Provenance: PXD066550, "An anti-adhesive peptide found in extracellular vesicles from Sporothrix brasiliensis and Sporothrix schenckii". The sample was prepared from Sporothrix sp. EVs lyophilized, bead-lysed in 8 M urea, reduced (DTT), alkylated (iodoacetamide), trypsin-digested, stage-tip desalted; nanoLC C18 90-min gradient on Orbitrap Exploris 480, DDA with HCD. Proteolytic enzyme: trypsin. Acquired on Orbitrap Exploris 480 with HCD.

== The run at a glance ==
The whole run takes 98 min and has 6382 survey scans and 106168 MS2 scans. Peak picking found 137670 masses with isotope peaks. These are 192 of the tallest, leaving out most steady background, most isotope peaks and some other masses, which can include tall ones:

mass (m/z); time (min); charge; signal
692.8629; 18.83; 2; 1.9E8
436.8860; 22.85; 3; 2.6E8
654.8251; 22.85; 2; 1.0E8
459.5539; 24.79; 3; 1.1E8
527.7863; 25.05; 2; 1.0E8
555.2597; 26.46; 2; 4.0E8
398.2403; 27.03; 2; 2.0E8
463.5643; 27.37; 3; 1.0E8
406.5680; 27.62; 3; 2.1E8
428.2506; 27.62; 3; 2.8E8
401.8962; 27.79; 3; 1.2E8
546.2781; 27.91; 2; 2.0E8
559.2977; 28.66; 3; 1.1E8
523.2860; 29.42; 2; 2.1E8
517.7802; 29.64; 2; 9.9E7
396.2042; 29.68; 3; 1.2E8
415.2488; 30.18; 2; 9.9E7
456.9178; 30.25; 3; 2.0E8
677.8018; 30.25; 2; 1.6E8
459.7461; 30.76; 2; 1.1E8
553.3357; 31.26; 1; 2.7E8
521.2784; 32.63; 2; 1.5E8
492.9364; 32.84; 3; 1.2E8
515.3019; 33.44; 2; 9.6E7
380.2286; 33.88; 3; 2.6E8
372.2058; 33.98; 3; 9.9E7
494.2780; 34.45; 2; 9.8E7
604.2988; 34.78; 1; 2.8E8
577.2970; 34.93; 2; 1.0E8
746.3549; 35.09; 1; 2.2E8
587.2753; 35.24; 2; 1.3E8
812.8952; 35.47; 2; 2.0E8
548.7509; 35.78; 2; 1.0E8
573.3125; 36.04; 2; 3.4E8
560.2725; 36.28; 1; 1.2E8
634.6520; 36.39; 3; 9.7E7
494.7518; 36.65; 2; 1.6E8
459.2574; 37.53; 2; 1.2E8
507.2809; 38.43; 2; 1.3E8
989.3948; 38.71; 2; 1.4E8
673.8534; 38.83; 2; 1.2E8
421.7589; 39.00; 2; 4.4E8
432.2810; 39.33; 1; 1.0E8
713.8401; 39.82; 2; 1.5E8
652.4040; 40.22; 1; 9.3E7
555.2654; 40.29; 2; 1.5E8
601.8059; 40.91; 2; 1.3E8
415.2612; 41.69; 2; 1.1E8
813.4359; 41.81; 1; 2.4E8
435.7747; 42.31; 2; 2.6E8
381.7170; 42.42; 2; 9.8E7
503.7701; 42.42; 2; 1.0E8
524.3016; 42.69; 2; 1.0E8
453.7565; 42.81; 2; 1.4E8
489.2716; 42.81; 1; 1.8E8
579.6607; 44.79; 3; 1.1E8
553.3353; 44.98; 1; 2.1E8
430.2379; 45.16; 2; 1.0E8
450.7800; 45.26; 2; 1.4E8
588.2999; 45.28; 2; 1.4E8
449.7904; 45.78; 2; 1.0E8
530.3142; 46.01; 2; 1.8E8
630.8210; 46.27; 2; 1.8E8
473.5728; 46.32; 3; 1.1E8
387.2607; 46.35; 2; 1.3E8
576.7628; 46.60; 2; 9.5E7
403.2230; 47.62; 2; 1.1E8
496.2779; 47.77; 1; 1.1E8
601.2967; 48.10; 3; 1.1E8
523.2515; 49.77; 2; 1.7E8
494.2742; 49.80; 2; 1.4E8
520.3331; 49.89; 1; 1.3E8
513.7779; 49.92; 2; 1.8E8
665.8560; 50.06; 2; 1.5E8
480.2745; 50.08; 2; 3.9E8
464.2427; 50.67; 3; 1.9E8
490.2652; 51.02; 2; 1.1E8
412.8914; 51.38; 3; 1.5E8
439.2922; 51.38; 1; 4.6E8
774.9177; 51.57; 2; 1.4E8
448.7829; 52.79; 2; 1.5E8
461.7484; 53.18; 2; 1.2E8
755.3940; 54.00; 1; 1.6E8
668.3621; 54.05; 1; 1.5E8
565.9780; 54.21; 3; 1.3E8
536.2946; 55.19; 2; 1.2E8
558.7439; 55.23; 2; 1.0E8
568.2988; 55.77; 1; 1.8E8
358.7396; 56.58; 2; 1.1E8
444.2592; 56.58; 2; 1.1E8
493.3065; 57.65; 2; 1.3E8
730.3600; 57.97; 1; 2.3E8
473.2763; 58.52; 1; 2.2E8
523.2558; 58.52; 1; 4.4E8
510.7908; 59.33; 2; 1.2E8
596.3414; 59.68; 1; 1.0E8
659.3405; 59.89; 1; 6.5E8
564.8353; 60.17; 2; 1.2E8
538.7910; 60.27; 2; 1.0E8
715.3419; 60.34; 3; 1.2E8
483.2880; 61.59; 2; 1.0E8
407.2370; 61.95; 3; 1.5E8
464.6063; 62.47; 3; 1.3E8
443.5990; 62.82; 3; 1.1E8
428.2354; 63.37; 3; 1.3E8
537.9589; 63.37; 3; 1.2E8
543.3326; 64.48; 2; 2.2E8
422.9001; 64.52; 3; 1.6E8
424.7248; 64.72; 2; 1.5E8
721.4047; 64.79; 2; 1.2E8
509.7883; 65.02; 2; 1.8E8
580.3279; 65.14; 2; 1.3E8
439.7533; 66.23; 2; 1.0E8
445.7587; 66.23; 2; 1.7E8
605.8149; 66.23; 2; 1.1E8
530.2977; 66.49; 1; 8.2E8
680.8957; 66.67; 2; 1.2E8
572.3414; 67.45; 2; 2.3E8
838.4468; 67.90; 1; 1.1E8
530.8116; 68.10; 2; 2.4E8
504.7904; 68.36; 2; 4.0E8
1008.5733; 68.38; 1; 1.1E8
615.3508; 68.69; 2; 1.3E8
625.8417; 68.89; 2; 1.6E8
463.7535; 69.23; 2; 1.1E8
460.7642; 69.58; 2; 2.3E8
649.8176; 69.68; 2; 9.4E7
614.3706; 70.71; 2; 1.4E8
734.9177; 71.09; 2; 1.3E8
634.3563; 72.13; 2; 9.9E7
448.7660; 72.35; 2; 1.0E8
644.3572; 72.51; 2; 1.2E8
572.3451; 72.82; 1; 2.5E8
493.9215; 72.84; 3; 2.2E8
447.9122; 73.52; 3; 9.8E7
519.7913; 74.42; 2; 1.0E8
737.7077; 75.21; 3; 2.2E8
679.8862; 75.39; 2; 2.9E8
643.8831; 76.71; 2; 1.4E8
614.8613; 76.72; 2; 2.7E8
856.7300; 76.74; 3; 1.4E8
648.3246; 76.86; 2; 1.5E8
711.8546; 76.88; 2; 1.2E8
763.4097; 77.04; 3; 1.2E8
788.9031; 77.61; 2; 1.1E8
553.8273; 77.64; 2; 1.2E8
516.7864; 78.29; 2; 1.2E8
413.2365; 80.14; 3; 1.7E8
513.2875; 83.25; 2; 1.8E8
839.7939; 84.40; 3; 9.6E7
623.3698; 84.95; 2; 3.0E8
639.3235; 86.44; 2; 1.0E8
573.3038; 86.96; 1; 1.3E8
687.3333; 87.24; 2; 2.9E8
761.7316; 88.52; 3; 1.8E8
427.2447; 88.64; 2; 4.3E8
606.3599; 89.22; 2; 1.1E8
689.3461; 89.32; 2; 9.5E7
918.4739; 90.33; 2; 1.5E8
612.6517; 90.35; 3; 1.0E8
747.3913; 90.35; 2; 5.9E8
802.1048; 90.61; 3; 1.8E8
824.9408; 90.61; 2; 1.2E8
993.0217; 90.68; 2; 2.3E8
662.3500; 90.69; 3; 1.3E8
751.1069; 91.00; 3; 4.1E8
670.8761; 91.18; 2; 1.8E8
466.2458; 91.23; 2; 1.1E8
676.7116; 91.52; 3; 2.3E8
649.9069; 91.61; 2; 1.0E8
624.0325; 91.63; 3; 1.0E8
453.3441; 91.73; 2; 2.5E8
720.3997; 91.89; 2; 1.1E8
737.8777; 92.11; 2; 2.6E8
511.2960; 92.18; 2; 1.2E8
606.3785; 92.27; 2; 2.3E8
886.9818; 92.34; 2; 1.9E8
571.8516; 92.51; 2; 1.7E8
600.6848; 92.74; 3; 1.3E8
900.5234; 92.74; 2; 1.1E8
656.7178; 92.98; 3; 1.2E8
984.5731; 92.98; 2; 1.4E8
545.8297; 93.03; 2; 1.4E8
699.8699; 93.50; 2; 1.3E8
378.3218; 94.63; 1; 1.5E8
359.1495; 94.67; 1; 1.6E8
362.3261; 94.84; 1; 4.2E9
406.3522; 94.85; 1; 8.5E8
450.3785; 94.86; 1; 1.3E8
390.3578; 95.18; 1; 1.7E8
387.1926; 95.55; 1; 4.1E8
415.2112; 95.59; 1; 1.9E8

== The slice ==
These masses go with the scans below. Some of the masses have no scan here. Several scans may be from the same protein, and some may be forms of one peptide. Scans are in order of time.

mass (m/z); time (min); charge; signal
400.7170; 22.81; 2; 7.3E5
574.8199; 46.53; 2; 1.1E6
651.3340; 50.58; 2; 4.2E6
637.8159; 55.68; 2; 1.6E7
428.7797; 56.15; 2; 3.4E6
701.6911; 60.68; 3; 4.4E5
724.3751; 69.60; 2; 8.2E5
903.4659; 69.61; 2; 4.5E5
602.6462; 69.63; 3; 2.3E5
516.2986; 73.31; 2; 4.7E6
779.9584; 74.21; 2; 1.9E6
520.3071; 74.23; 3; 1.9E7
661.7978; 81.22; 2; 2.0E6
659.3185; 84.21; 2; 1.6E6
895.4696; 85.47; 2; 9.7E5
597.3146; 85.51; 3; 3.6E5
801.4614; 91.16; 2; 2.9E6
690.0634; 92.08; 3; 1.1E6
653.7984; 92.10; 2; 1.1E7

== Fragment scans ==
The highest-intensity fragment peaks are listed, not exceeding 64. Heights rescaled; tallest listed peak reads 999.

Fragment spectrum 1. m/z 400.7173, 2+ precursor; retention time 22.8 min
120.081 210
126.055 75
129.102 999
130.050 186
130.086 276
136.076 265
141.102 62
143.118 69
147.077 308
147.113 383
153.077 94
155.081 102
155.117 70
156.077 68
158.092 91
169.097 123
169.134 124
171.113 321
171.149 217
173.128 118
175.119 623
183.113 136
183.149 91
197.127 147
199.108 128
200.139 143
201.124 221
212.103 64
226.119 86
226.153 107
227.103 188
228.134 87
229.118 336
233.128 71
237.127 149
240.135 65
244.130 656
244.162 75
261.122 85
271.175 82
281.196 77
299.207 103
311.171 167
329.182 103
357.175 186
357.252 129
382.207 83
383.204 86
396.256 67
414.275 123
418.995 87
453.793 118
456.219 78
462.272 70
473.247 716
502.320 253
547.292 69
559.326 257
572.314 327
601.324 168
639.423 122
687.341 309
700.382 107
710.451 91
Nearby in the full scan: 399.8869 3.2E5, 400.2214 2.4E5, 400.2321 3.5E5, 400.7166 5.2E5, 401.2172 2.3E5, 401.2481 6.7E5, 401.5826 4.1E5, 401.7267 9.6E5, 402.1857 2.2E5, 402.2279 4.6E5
First choice: IDVPNSR, probability 0.90
Matched peaks: 473.247 -> y4; 175.119 -> y1; 229.118 -> b2; 572.314 -> y5; 687.341 -> y6; 201.124 -> a2; 311.171 -> int VPN; 237.127 -> y4++; 158.092 -> y1-NH3; 456.219 -> y4-NH3

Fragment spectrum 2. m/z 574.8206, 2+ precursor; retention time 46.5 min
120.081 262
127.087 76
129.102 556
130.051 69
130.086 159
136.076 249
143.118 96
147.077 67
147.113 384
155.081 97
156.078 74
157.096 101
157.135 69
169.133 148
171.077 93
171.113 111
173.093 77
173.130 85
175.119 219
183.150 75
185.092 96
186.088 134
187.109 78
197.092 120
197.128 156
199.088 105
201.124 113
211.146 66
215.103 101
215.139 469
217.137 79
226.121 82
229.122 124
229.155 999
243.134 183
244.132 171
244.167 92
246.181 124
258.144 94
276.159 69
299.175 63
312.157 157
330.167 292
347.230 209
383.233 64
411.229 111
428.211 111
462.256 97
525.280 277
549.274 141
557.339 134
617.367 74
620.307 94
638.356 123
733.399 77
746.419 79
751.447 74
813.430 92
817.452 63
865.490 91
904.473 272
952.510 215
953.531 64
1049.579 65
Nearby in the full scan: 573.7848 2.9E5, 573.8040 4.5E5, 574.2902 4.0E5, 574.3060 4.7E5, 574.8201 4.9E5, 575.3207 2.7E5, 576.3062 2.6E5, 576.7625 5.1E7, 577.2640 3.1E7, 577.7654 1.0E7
First choice: VPSNLLYNTK, probability 0.99
Matched peaks: 129.102 -> y1-H2O; 147.113 -> y1; 525.280 -> y9++; 136.076 -> immonium Y; 952.510 -> y8; 130.086 -> y1-NH3; 197.128 -> b2; 169.133 -> a2; 638.356 -> y5; 865.490 -> y7; 751.447 -> y6; 1049.579 -> y9

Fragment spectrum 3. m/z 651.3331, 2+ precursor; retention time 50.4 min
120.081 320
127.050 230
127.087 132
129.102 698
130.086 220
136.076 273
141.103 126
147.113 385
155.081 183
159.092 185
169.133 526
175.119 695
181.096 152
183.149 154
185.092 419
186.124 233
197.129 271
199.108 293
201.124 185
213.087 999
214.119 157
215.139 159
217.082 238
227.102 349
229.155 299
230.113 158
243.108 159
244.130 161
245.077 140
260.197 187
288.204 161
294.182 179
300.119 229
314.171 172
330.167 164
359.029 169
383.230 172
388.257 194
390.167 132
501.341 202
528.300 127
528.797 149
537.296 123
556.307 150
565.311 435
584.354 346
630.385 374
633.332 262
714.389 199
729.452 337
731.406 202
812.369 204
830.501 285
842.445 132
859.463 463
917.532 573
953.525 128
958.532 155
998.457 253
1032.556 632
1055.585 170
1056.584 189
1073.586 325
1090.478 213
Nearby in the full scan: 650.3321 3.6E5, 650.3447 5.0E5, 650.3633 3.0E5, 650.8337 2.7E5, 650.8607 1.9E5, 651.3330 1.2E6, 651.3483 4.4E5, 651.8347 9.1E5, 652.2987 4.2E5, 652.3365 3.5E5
First choice: GDPDSTVEIQLK, probability 0.99
Matched peaks: 129.102 -> y1-H2O; 1032.556 -> y9; 917.532 -> y8; 565.311 -> y10++; 147.113 -> y1; 630.385 -> y5; 729.452 -> y6; 830.501 -> y7; 300.119 -> int PDS; 130.086 -> y1-NH3; 501.341 -> y4; 388.257 -> y3; 260.197 -> y2; 330.167 -> int TVE; 556.307 -> y10-H2O++

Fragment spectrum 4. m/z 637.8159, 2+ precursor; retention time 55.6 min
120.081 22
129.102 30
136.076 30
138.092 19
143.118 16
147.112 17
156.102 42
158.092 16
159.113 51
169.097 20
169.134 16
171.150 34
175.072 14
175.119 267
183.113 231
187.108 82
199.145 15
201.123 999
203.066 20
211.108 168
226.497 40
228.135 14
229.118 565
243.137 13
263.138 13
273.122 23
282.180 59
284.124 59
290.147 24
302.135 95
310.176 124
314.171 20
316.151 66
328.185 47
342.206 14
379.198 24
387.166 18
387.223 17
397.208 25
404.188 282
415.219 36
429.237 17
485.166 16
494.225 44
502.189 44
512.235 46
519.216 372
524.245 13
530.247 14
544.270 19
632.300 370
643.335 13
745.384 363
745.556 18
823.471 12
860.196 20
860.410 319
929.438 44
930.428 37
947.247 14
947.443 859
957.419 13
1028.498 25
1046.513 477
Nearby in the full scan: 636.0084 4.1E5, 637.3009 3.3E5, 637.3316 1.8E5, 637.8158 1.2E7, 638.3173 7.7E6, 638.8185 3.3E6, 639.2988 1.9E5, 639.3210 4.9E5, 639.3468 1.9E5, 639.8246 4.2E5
First choice: EVVSDLIDNDR, probability 0.99
Matched peaks: 201.123 -> a2; 947.443 -> y8; 229.118 -> b2; 1046.513 -> y9; 519.216 -> y4; 632.300 -> y5; 745.384 -> y6; 860.410 -> y7; 404.188 -> y3; 175.119 -> y1; 211.108 -> b2-H2O; 310.176 -> b3-H2O; 302.135 -> int VSD; 187.108 -> int VS; 316.151 -> int SDL; 284.124 -> int VSD-H2O; 159.113 -> int VS-CO; 328.185 -> b3; 512.235 -> b5-H2O; 502.189 -> y4-NH3; 929.438 -> y8-H2O; 415.219 -> b4; 171.150 -> int VV-CO; 1028.498 -> y9-H2O; 397.208 -> b4-H2O; 290.147 -> y2; 273.122 -> y2-NH3; 203.066 -> int SD; 169.097 -> int VS-H2O; 387.166 -> y3-NH3; 387.223 -> a4; 429.237 -> int SDLI; 158.092 -> y1-NH3; 199.145 -> int VV; 175.072 -> int SD-CO; 530.247 -> b5; 643.335 -> b6

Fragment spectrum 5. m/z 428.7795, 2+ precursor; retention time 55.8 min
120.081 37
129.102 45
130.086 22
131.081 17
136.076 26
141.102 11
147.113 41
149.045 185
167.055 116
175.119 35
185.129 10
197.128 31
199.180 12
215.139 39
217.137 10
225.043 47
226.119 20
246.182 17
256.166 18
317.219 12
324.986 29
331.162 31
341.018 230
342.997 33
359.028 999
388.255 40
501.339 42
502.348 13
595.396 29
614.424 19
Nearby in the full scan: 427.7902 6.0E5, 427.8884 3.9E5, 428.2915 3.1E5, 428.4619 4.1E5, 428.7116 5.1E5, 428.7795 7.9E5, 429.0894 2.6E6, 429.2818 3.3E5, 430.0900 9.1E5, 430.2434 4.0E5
First choice: ELILAAVK, probability 0.90
Matched peaks: 129.102 -> y1-H2O; 501.339 -> y5; 147.113 -> y1; 388.255 -> y4; 215.139 -> a2; 130.086 -> y1-NH3; 614.424 -> y6; 246.182 -> y2; 317.219 -> y3

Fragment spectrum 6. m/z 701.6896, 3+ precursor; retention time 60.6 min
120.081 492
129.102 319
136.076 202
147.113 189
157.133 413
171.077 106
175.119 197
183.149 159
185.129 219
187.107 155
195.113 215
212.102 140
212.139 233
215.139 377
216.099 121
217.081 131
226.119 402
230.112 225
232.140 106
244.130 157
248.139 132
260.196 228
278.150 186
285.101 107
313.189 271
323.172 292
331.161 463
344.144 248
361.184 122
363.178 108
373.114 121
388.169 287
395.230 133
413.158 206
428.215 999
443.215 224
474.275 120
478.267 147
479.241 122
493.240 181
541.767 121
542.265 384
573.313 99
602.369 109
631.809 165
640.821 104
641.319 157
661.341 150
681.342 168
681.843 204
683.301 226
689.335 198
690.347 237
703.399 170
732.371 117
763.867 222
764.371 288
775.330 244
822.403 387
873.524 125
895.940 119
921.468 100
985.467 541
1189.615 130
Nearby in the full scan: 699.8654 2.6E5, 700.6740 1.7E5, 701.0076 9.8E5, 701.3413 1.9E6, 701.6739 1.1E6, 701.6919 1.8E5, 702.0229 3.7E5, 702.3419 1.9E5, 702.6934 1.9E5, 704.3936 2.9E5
First choice: AIQFPNQN[Deamidated]SNDSAIKIEGR, probability 0.40; else AIQFPN[Deamidated]QNSNDSAIKIEGR, probability 0.40; else AIQFPNQ[Deamidated]NSNDSAIKIEGR, probability 0.10
Localization is not certain.
Matched peaks under the best match: 120.081 -> immonium F; 157.133 -> a2; 822.403 -> y15++; 313.189 -> b3; 185.129 -> b2; 175.119 -> y1; 1189.615 -> y11; 873.524 -> y8; 361.184 -> y3; 474.275 -> y4; 895.940 -> y16++; 602.369 -> y5; 232.140 -> y2

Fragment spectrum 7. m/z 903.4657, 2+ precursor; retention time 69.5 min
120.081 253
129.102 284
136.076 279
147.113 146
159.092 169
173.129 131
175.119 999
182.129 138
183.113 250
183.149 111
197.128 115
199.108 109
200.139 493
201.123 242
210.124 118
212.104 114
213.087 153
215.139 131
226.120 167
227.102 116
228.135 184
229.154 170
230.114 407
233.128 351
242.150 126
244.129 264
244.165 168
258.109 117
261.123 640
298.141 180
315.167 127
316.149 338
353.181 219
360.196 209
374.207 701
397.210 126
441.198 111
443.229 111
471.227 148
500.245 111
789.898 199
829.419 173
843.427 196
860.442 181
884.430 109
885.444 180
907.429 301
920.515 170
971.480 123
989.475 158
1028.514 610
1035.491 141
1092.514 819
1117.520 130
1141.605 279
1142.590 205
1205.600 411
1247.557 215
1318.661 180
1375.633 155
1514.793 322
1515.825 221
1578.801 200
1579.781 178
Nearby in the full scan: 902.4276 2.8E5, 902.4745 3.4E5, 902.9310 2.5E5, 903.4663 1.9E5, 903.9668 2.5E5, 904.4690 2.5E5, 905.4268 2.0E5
First choice: QVPYLIGQGGSAM[Oxidation]EALR, probability 0.90
Matched peaks: 175.119 -> y1; 1092.514 -> y11; 374.207 -> int PYL; 1028.514 -> y11-CH4SO; 200.139 -> a2; 1205.600 -> y12; 1514.793 -> y15-CH4SO; 907.429 -> y9; 1141.605 -> y12-CH4SO; 136.076 -> immonium Y; 1578.801 -> y15; 789.898 -> y15++; 228.135 -> b2; 1318.661 -> b13; 471.227 -> b4-NH3; 1035.491 -> y10; 210.124 -> b2-H2O

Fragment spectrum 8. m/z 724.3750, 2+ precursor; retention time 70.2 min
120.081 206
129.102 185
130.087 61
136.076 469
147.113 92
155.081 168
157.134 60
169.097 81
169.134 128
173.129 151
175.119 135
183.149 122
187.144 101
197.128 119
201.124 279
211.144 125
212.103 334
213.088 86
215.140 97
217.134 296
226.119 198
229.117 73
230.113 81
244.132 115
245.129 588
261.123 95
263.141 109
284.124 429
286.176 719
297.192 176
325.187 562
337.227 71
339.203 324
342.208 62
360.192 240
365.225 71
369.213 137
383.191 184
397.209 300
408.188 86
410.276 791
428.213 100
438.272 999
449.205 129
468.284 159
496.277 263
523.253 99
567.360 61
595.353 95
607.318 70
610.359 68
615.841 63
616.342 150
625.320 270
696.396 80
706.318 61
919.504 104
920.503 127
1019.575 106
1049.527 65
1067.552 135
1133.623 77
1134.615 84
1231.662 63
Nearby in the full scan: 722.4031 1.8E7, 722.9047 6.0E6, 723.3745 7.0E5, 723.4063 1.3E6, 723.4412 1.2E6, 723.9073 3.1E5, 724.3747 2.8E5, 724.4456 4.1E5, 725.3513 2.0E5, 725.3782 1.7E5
First choice: unknown

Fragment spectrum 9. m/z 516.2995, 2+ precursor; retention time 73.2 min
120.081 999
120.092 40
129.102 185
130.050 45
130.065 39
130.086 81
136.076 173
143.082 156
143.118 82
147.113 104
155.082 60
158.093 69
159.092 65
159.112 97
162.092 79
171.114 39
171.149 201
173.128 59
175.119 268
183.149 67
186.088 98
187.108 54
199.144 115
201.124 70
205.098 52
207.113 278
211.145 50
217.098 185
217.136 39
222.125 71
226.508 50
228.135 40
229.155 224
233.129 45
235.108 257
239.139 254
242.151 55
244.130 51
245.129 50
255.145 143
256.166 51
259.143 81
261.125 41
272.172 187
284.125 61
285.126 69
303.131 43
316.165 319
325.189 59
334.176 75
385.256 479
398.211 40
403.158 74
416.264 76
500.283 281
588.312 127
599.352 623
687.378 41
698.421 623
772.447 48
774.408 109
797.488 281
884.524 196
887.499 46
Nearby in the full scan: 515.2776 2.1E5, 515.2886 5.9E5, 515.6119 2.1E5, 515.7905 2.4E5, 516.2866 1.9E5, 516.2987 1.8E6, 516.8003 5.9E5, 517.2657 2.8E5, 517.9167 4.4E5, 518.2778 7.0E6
First choice: FSVVVDIPR, probability 0.99
Matched peaks: 120.081 -> immonium F; 599.352 -> y5; 698.421 -> y6; 385.256 -> y3; 316.165 -> b3-H2O; 797.488 -> y7; 500.283 -> y4; 207.113 -> a2; 175.119 -> y1; 235.108 -> b2; 171.149 -> int VV-CO; 884.524 -> y8; 272.172 -> y2; 217.098 -> b2-H2O; 255.145 -> y2-NH3; 199.144 -> int VV; 159.112 -> int SV-CO; 334.176 -> b3; 158.093 -> y1-NH3; 183.149 -> int IP-CO; 187.108 -> int SV; 211.145 -> int IP

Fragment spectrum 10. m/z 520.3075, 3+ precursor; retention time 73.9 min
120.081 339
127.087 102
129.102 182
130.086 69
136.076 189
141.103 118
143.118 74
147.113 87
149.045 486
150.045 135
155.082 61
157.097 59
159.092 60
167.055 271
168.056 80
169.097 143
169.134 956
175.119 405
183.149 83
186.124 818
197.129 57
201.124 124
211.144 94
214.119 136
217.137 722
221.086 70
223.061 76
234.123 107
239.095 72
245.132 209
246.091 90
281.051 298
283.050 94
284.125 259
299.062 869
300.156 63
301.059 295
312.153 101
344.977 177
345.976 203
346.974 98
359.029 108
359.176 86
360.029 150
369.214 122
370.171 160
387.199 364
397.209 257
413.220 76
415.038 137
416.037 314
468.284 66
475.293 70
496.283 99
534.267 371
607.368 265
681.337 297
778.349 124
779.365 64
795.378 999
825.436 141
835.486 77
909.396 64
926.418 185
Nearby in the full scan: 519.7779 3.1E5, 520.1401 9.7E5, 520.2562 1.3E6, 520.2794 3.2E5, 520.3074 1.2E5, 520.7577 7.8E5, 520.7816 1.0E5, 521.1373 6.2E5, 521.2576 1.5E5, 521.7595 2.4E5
First choice: VGVAVNALDIPVVHR, probability 0.90
Matched peaks: 175.119 -> y1; 607.368 -> y5; 129.102 -> a2; 835.486 -> y7; 157.097 -> b2

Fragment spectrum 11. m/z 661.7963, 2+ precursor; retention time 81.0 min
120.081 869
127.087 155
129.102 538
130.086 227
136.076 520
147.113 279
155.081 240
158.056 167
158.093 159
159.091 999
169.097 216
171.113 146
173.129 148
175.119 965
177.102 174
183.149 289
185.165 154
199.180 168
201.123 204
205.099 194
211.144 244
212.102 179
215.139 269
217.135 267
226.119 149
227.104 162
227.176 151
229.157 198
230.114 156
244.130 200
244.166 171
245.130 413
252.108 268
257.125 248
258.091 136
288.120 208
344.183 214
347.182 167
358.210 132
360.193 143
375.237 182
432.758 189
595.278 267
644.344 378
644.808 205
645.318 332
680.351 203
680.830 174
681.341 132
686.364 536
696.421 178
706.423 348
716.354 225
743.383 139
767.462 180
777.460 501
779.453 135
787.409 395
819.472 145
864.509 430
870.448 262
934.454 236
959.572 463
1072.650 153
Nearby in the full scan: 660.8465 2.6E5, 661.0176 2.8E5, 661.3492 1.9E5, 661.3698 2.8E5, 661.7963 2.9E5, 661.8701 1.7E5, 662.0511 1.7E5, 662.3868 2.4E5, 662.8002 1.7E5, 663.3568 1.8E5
First choice: DSWM[Oxidation]TPWLDR, probability 0.90
Matched peaks: 159.091 -> immonium W; 175.119 -> y1; 686.364 -> y5; 787.409 -> y6; 595.278 -> y9-H2O++; 870.448 -> y7-CH4SO; 934.454 -> y7; 158.093 -> y1-NH3

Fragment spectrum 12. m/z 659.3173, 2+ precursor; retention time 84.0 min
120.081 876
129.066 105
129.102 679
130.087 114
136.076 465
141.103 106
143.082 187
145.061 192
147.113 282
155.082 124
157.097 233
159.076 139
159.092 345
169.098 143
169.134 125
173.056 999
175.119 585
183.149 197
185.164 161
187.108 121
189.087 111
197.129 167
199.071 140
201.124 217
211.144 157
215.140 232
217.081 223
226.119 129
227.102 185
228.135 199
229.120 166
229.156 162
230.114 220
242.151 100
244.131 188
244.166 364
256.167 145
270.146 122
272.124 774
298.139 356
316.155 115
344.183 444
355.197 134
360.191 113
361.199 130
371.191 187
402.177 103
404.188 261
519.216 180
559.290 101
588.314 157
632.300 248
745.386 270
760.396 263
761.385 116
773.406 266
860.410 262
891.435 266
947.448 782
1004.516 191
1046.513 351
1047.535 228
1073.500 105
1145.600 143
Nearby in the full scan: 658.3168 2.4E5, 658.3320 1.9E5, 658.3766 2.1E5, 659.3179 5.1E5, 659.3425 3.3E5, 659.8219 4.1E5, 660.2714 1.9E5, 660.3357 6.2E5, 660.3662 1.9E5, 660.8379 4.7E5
Compared with scan 4, the neutral mass is about 43.00 Da heavier. Shared peaks include that scan's y1, y3, y4, y5, y6, y7, y8 and y9. Shifted by that mass: that scan's b2 to 272.124, b3 to 371.191.
First choice: [Carbamyl]-EVVSDLIDNDR, probability 0.90
Matched peaks: 173.056 -> b1; 947.448 -> y8; 272.124 -> b2; 175.119 -> y1; 1046.513 -> y9; 745.386 -> y6; 860.410 -> y7; 404.188 -> y3; 632.300 -> y5; 145.061 -> a1; 244.131 -> a2; 371.191 -> b3; 519.216 -> y4

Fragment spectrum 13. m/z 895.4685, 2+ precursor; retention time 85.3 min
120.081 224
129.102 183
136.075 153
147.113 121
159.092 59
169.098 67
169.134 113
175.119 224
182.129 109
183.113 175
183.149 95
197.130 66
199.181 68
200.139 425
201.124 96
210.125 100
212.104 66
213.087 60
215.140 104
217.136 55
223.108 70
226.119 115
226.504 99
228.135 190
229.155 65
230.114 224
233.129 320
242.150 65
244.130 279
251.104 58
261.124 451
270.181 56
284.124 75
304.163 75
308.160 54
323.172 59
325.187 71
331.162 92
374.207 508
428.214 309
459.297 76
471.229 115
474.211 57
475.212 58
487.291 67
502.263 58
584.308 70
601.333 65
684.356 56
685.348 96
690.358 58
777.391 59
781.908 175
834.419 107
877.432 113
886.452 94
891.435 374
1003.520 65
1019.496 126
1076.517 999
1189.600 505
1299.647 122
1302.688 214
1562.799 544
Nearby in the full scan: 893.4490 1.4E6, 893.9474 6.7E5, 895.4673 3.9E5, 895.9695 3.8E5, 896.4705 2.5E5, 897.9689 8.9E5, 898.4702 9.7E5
Relative to scan 7, this peptide measures about 15.99 Da lighter. Recurring here: that scan's b2 and y1. Moved by the same mass: that scan's y9 to 891.435, y10 to 1019.496, y11 to 1076.517, y12 to 1189.600, y15 to 1562.799.
First choice: QVPYLIGQGGSAMEALR, probability 0.99
Matched peaks: 1076.517 -> y11; 1562.799 -> y15; 374.207 -> int PYL; 1189.600 -> y12; 261.124 -> int PY; 200.139 -> a2; 891.435 -> y9; 233.129 -> int PY-CO; 175.119 -> y1; 1302.688 -> y13; 228.135 -> b2; 781.908 -> y15++; 136.075 -> immonium Y; 1019.496 -> y10; 471.229 -> b4-NH3; 169.134 -> int VP-CO; 834.419 -> y8; 210.125 -> b2-H2O; 325.187 -> b3; 584.308 -> b5-NH3; 487.291 -> int PYLI; 197.130 -> int VP; 601.333 -> b5; 777.391 -> y7; 690.358 -> y6; 308.160 -> b3-NH3

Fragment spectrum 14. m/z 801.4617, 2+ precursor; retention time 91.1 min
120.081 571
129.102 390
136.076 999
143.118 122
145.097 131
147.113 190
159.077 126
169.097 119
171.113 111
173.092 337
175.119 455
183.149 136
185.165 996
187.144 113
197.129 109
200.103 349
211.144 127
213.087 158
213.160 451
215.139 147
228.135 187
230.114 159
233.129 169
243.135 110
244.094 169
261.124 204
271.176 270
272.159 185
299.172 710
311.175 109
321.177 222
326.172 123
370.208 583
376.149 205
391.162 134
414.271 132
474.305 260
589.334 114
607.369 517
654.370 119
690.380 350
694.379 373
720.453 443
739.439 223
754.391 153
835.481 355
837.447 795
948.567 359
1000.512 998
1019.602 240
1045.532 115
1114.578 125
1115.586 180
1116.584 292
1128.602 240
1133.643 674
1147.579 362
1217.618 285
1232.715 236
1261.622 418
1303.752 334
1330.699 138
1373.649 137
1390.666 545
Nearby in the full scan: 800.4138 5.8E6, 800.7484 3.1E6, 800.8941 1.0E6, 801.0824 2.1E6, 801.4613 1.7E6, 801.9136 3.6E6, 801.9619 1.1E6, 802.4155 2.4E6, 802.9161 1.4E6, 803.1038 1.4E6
Relative to scan 10, the neutral mass is about 43.01 Da heavier. Shared peaks include that scan's y1, y5 and y7. Shifted by that mass: scan 10's b2 to 200.103.
First choice: [Carbamyl]-VGVAVNALDIPVVHR, probability 0.80; else none of these, probability 0.20
Matched peaks: 299.172 -> b3; 1133.643 -> y10; 370.208 -> b4; 607.369 -> y5; 175.119 -> y1; 720.453 -> y6; 948.567 -> y8; 835.481 -> y7; 200.103 -> b2; 1303.752 -> y12; 271.176 -> a3; 1019.602 -> y9; 1232.715 -> y11; 228.135 -> int GVA; 326.172 -> int DIP

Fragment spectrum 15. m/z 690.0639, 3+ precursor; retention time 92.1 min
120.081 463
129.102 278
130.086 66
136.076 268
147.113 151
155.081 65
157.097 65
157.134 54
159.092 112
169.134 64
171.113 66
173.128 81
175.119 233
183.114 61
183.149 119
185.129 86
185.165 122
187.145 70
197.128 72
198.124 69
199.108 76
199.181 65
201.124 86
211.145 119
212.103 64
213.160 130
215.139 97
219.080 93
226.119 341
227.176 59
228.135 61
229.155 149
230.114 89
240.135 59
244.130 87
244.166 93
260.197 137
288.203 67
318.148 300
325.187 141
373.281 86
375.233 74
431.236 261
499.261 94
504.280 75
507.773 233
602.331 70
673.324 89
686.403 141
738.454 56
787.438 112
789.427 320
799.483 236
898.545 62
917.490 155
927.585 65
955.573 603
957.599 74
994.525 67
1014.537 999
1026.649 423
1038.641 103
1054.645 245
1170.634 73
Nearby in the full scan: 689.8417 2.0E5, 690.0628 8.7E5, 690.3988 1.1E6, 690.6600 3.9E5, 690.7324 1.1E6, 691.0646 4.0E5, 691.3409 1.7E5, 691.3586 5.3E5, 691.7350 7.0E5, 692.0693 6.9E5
First choice: AFRPTILVGVPQVWETVR, probability 0.99
Matched peaks: 1014.537 -> y8; 955.573 -> b9; 120.081 -> immonium F; 1026.649 -> a10; 226.119 -> int PQ; 789.427 -> y6; 129.102 -> int VG-CO; 1054.645 -> b10; 799.483 -> b7; 175.119 -> y1; 507.773 -> y8++; 917.490 -> y7; 325.187 -> int VPQ; 686.403 -> b6; 213.160 -> int LV; 185.165 -> int LV-CO; 159.092 -> immonium W; 215.139 -> int TI; 499.261 -> y8-NH3++; 673.324 -> y5-NH3; 244.130 -> y4-NH3++; 201.124 -> int TV; 173.128 -> int TV-CO; 199.108 -> int PT; 504.280 -> y4; 375.233 -> y3; 1170.634 -> y10; 197.128 -> int VP; 187.145 -> int TI-CO; 198.124 -> int PQ-CO; 171.113 -> int PT-CO; 199.181 -> int IL-CO; 927.585 -> a9; 157.097 -> int VG; 169.134 -> int VP-CO; 898.545 -> b8; 228.135 -> int QV; 183.114 -> int TV-H2O; 227.176 -> int IL

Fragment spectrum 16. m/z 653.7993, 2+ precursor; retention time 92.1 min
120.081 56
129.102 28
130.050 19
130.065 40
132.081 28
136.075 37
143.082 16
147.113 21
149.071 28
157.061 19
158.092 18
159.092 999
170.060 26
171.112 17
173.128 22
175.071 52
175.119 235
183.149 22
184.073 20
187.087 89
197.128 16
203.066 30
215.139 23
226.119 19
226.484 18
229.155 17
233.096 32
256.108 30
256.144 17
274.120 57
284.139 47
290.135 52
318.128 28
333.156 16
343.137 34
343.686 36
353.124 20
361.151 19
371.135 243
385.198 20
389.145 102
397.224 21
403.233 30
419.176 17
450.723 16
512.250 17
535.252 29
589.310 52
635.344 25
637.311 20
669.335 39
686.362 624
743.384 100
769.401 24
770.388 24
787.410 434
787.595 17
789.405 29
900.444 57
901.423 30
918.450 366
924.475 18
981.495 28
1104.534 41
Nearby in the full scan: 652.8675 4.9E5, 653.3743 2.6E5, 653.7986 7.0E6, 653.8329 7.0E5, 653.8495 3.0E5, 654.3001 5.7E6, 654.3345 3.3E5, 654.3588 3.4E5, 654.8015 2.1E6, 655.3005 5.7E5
Compared with scan 11, this peptide measures about 15.99 Da lighter. The peaks in common include scan 11's y1, y5 and y6. Moved by the same mass: scan 11's y7 to 918.450.
First choice: DSWMTPWLDR, probability 0.99
Matched peaks: 159.092 -> immonium W; 686.362 -> y5; 787.410 -> y6; 918.450 -> y7; 371.135 -> b3-H2O; 175.119 -> y1; 389.145 -> b3; 900.444 -> y7-H2O; 274.120 -> int SW; 589.310 -> y4; 175.071 -> a2; 284.139 -> int PW; 1104.534 -> y8; 669.335 -> y5-NH3; 343.686 -> y5++; 233.096 -> int MT; 203.066 -> b2; 403.233 -> y3; 256.108 -> int SW-H2O; 901.423 -> y7-NH3; 318.128 -> int WM; 769.401 -> y6-H2O; 770.388 -> y6-NH3; 397.224 -> int PWL; 361.151 -> a3; 158.092 -> y1-NH3; 419.176 -> int WMT; 512.250 -> int PWLD; 256.144 -> int PW-CO; 450.723 -> y7-H2O++

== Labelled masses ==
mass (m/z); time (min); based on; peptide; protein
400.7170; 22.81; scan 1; IDVPNSR; K Homology domain-containing protein (A0ABP0DBA4)
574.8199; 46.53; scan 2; VPSNLLYNTK; Chromatin assembly protein (A0ABP0B931)
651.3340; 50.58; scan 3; GDPDSTVEIQLK; K Homology domain-containing protein (A0ABP0DBA4)
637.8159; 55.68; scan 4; EVVSDLIDNDR; Galactosyl transferase gma12 mnn10 family protein (A0ABP0CLF6)
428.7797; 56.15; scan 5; ELILAAVK; K Homology domain-containing protein (A0ABP0DBA4)
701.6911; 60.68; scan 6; AIQFPNQN[Deamidated]SNDSAIKIEGR (site uncertain); K Homology domain-containing protein (A0ABP0DBA4)
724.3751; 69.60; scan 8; not assigned; -
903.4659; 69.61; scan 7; QVPYLIGQGGSAM[Oxidation]EALR; K Homology domain-containing protein (A0ABP0DBA4)
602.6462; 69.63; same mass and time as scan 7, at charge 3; QVPYLIGQGGSAM[Oxidation]EALR; K Homology domain-containing protein (A0ABP0DBA4)
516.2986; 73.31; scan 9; FSVVVDIPR; K Homology domain-containing protein (A0ABP0DBA4)
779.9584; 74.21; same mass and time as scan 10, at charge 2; VGVAVNALDIPVVHR; Galactosyl transferase gma12 mnn10 family protein (A0ABP0CLF6)
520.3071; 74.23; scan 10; VGVAVNALDIPVVHR; Galactosyl transferase gma12 mnn10 family protein (A0ABP0CLF6)
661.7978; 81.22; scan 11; DSWM[Oxidation]TPWLDR; Galactosyl transferase gma12 mnn10 family protein (A0ABP0CLF6)
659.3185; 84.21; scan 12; [Carbamyl]-EVVSDLIDNDR; Galactosyl transferase gma12 mnn10 family protein (A0ABP0CLF6)
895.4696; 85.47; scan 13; QVPYLIGQGGSAMEALR; K Homology domain-containing protein (A0ABP0DBA4)
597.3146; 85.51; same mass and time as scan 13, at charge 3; QVPYLIGQGGSAMEALR; K Homology domain-containing protein (A0ABP0DBA4)
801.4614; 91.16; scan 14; [Carbamyl]-VGVAVNALDIPVVHR (uncertain); Galactosyl transferase gma12 mnn10 family protein (A0ABP0CLF6), if the peptide is right
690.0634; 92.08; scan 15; AFRPTILVGVPQVWETVR; Long-chain fatty acid-CoA ligase (A0ABP0C8A8)
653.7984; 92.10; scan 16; DSWMTPWLDR; Galactosyl transferase gma12 mnn10 family protein (A0ABP0CLF6)

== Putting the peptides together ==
- Scans 1, 3, 5, 6, 7, 9 and 13: 6 peptides of K Homology domain-containing protein (SEPCBS119000_001540, A0ABP0DBA4, Sporothrix epigloea). These scans cover residues 893-909, 916-934, 999-1017, 1068-1076 and 1281-1288 of its 1296 residues.
- Scans 4, 10, 11, 12 and 16: 3 peptides of Galactosyl transferase gma12 mnn10 family protein (SEUCBS140593_008430, A0ABP0CLF6, Sporothrix eucalyptigena). These scans cover residues 77-91, 113-123 and 334-343 of its 543 residues. Scan 14 may belong here too.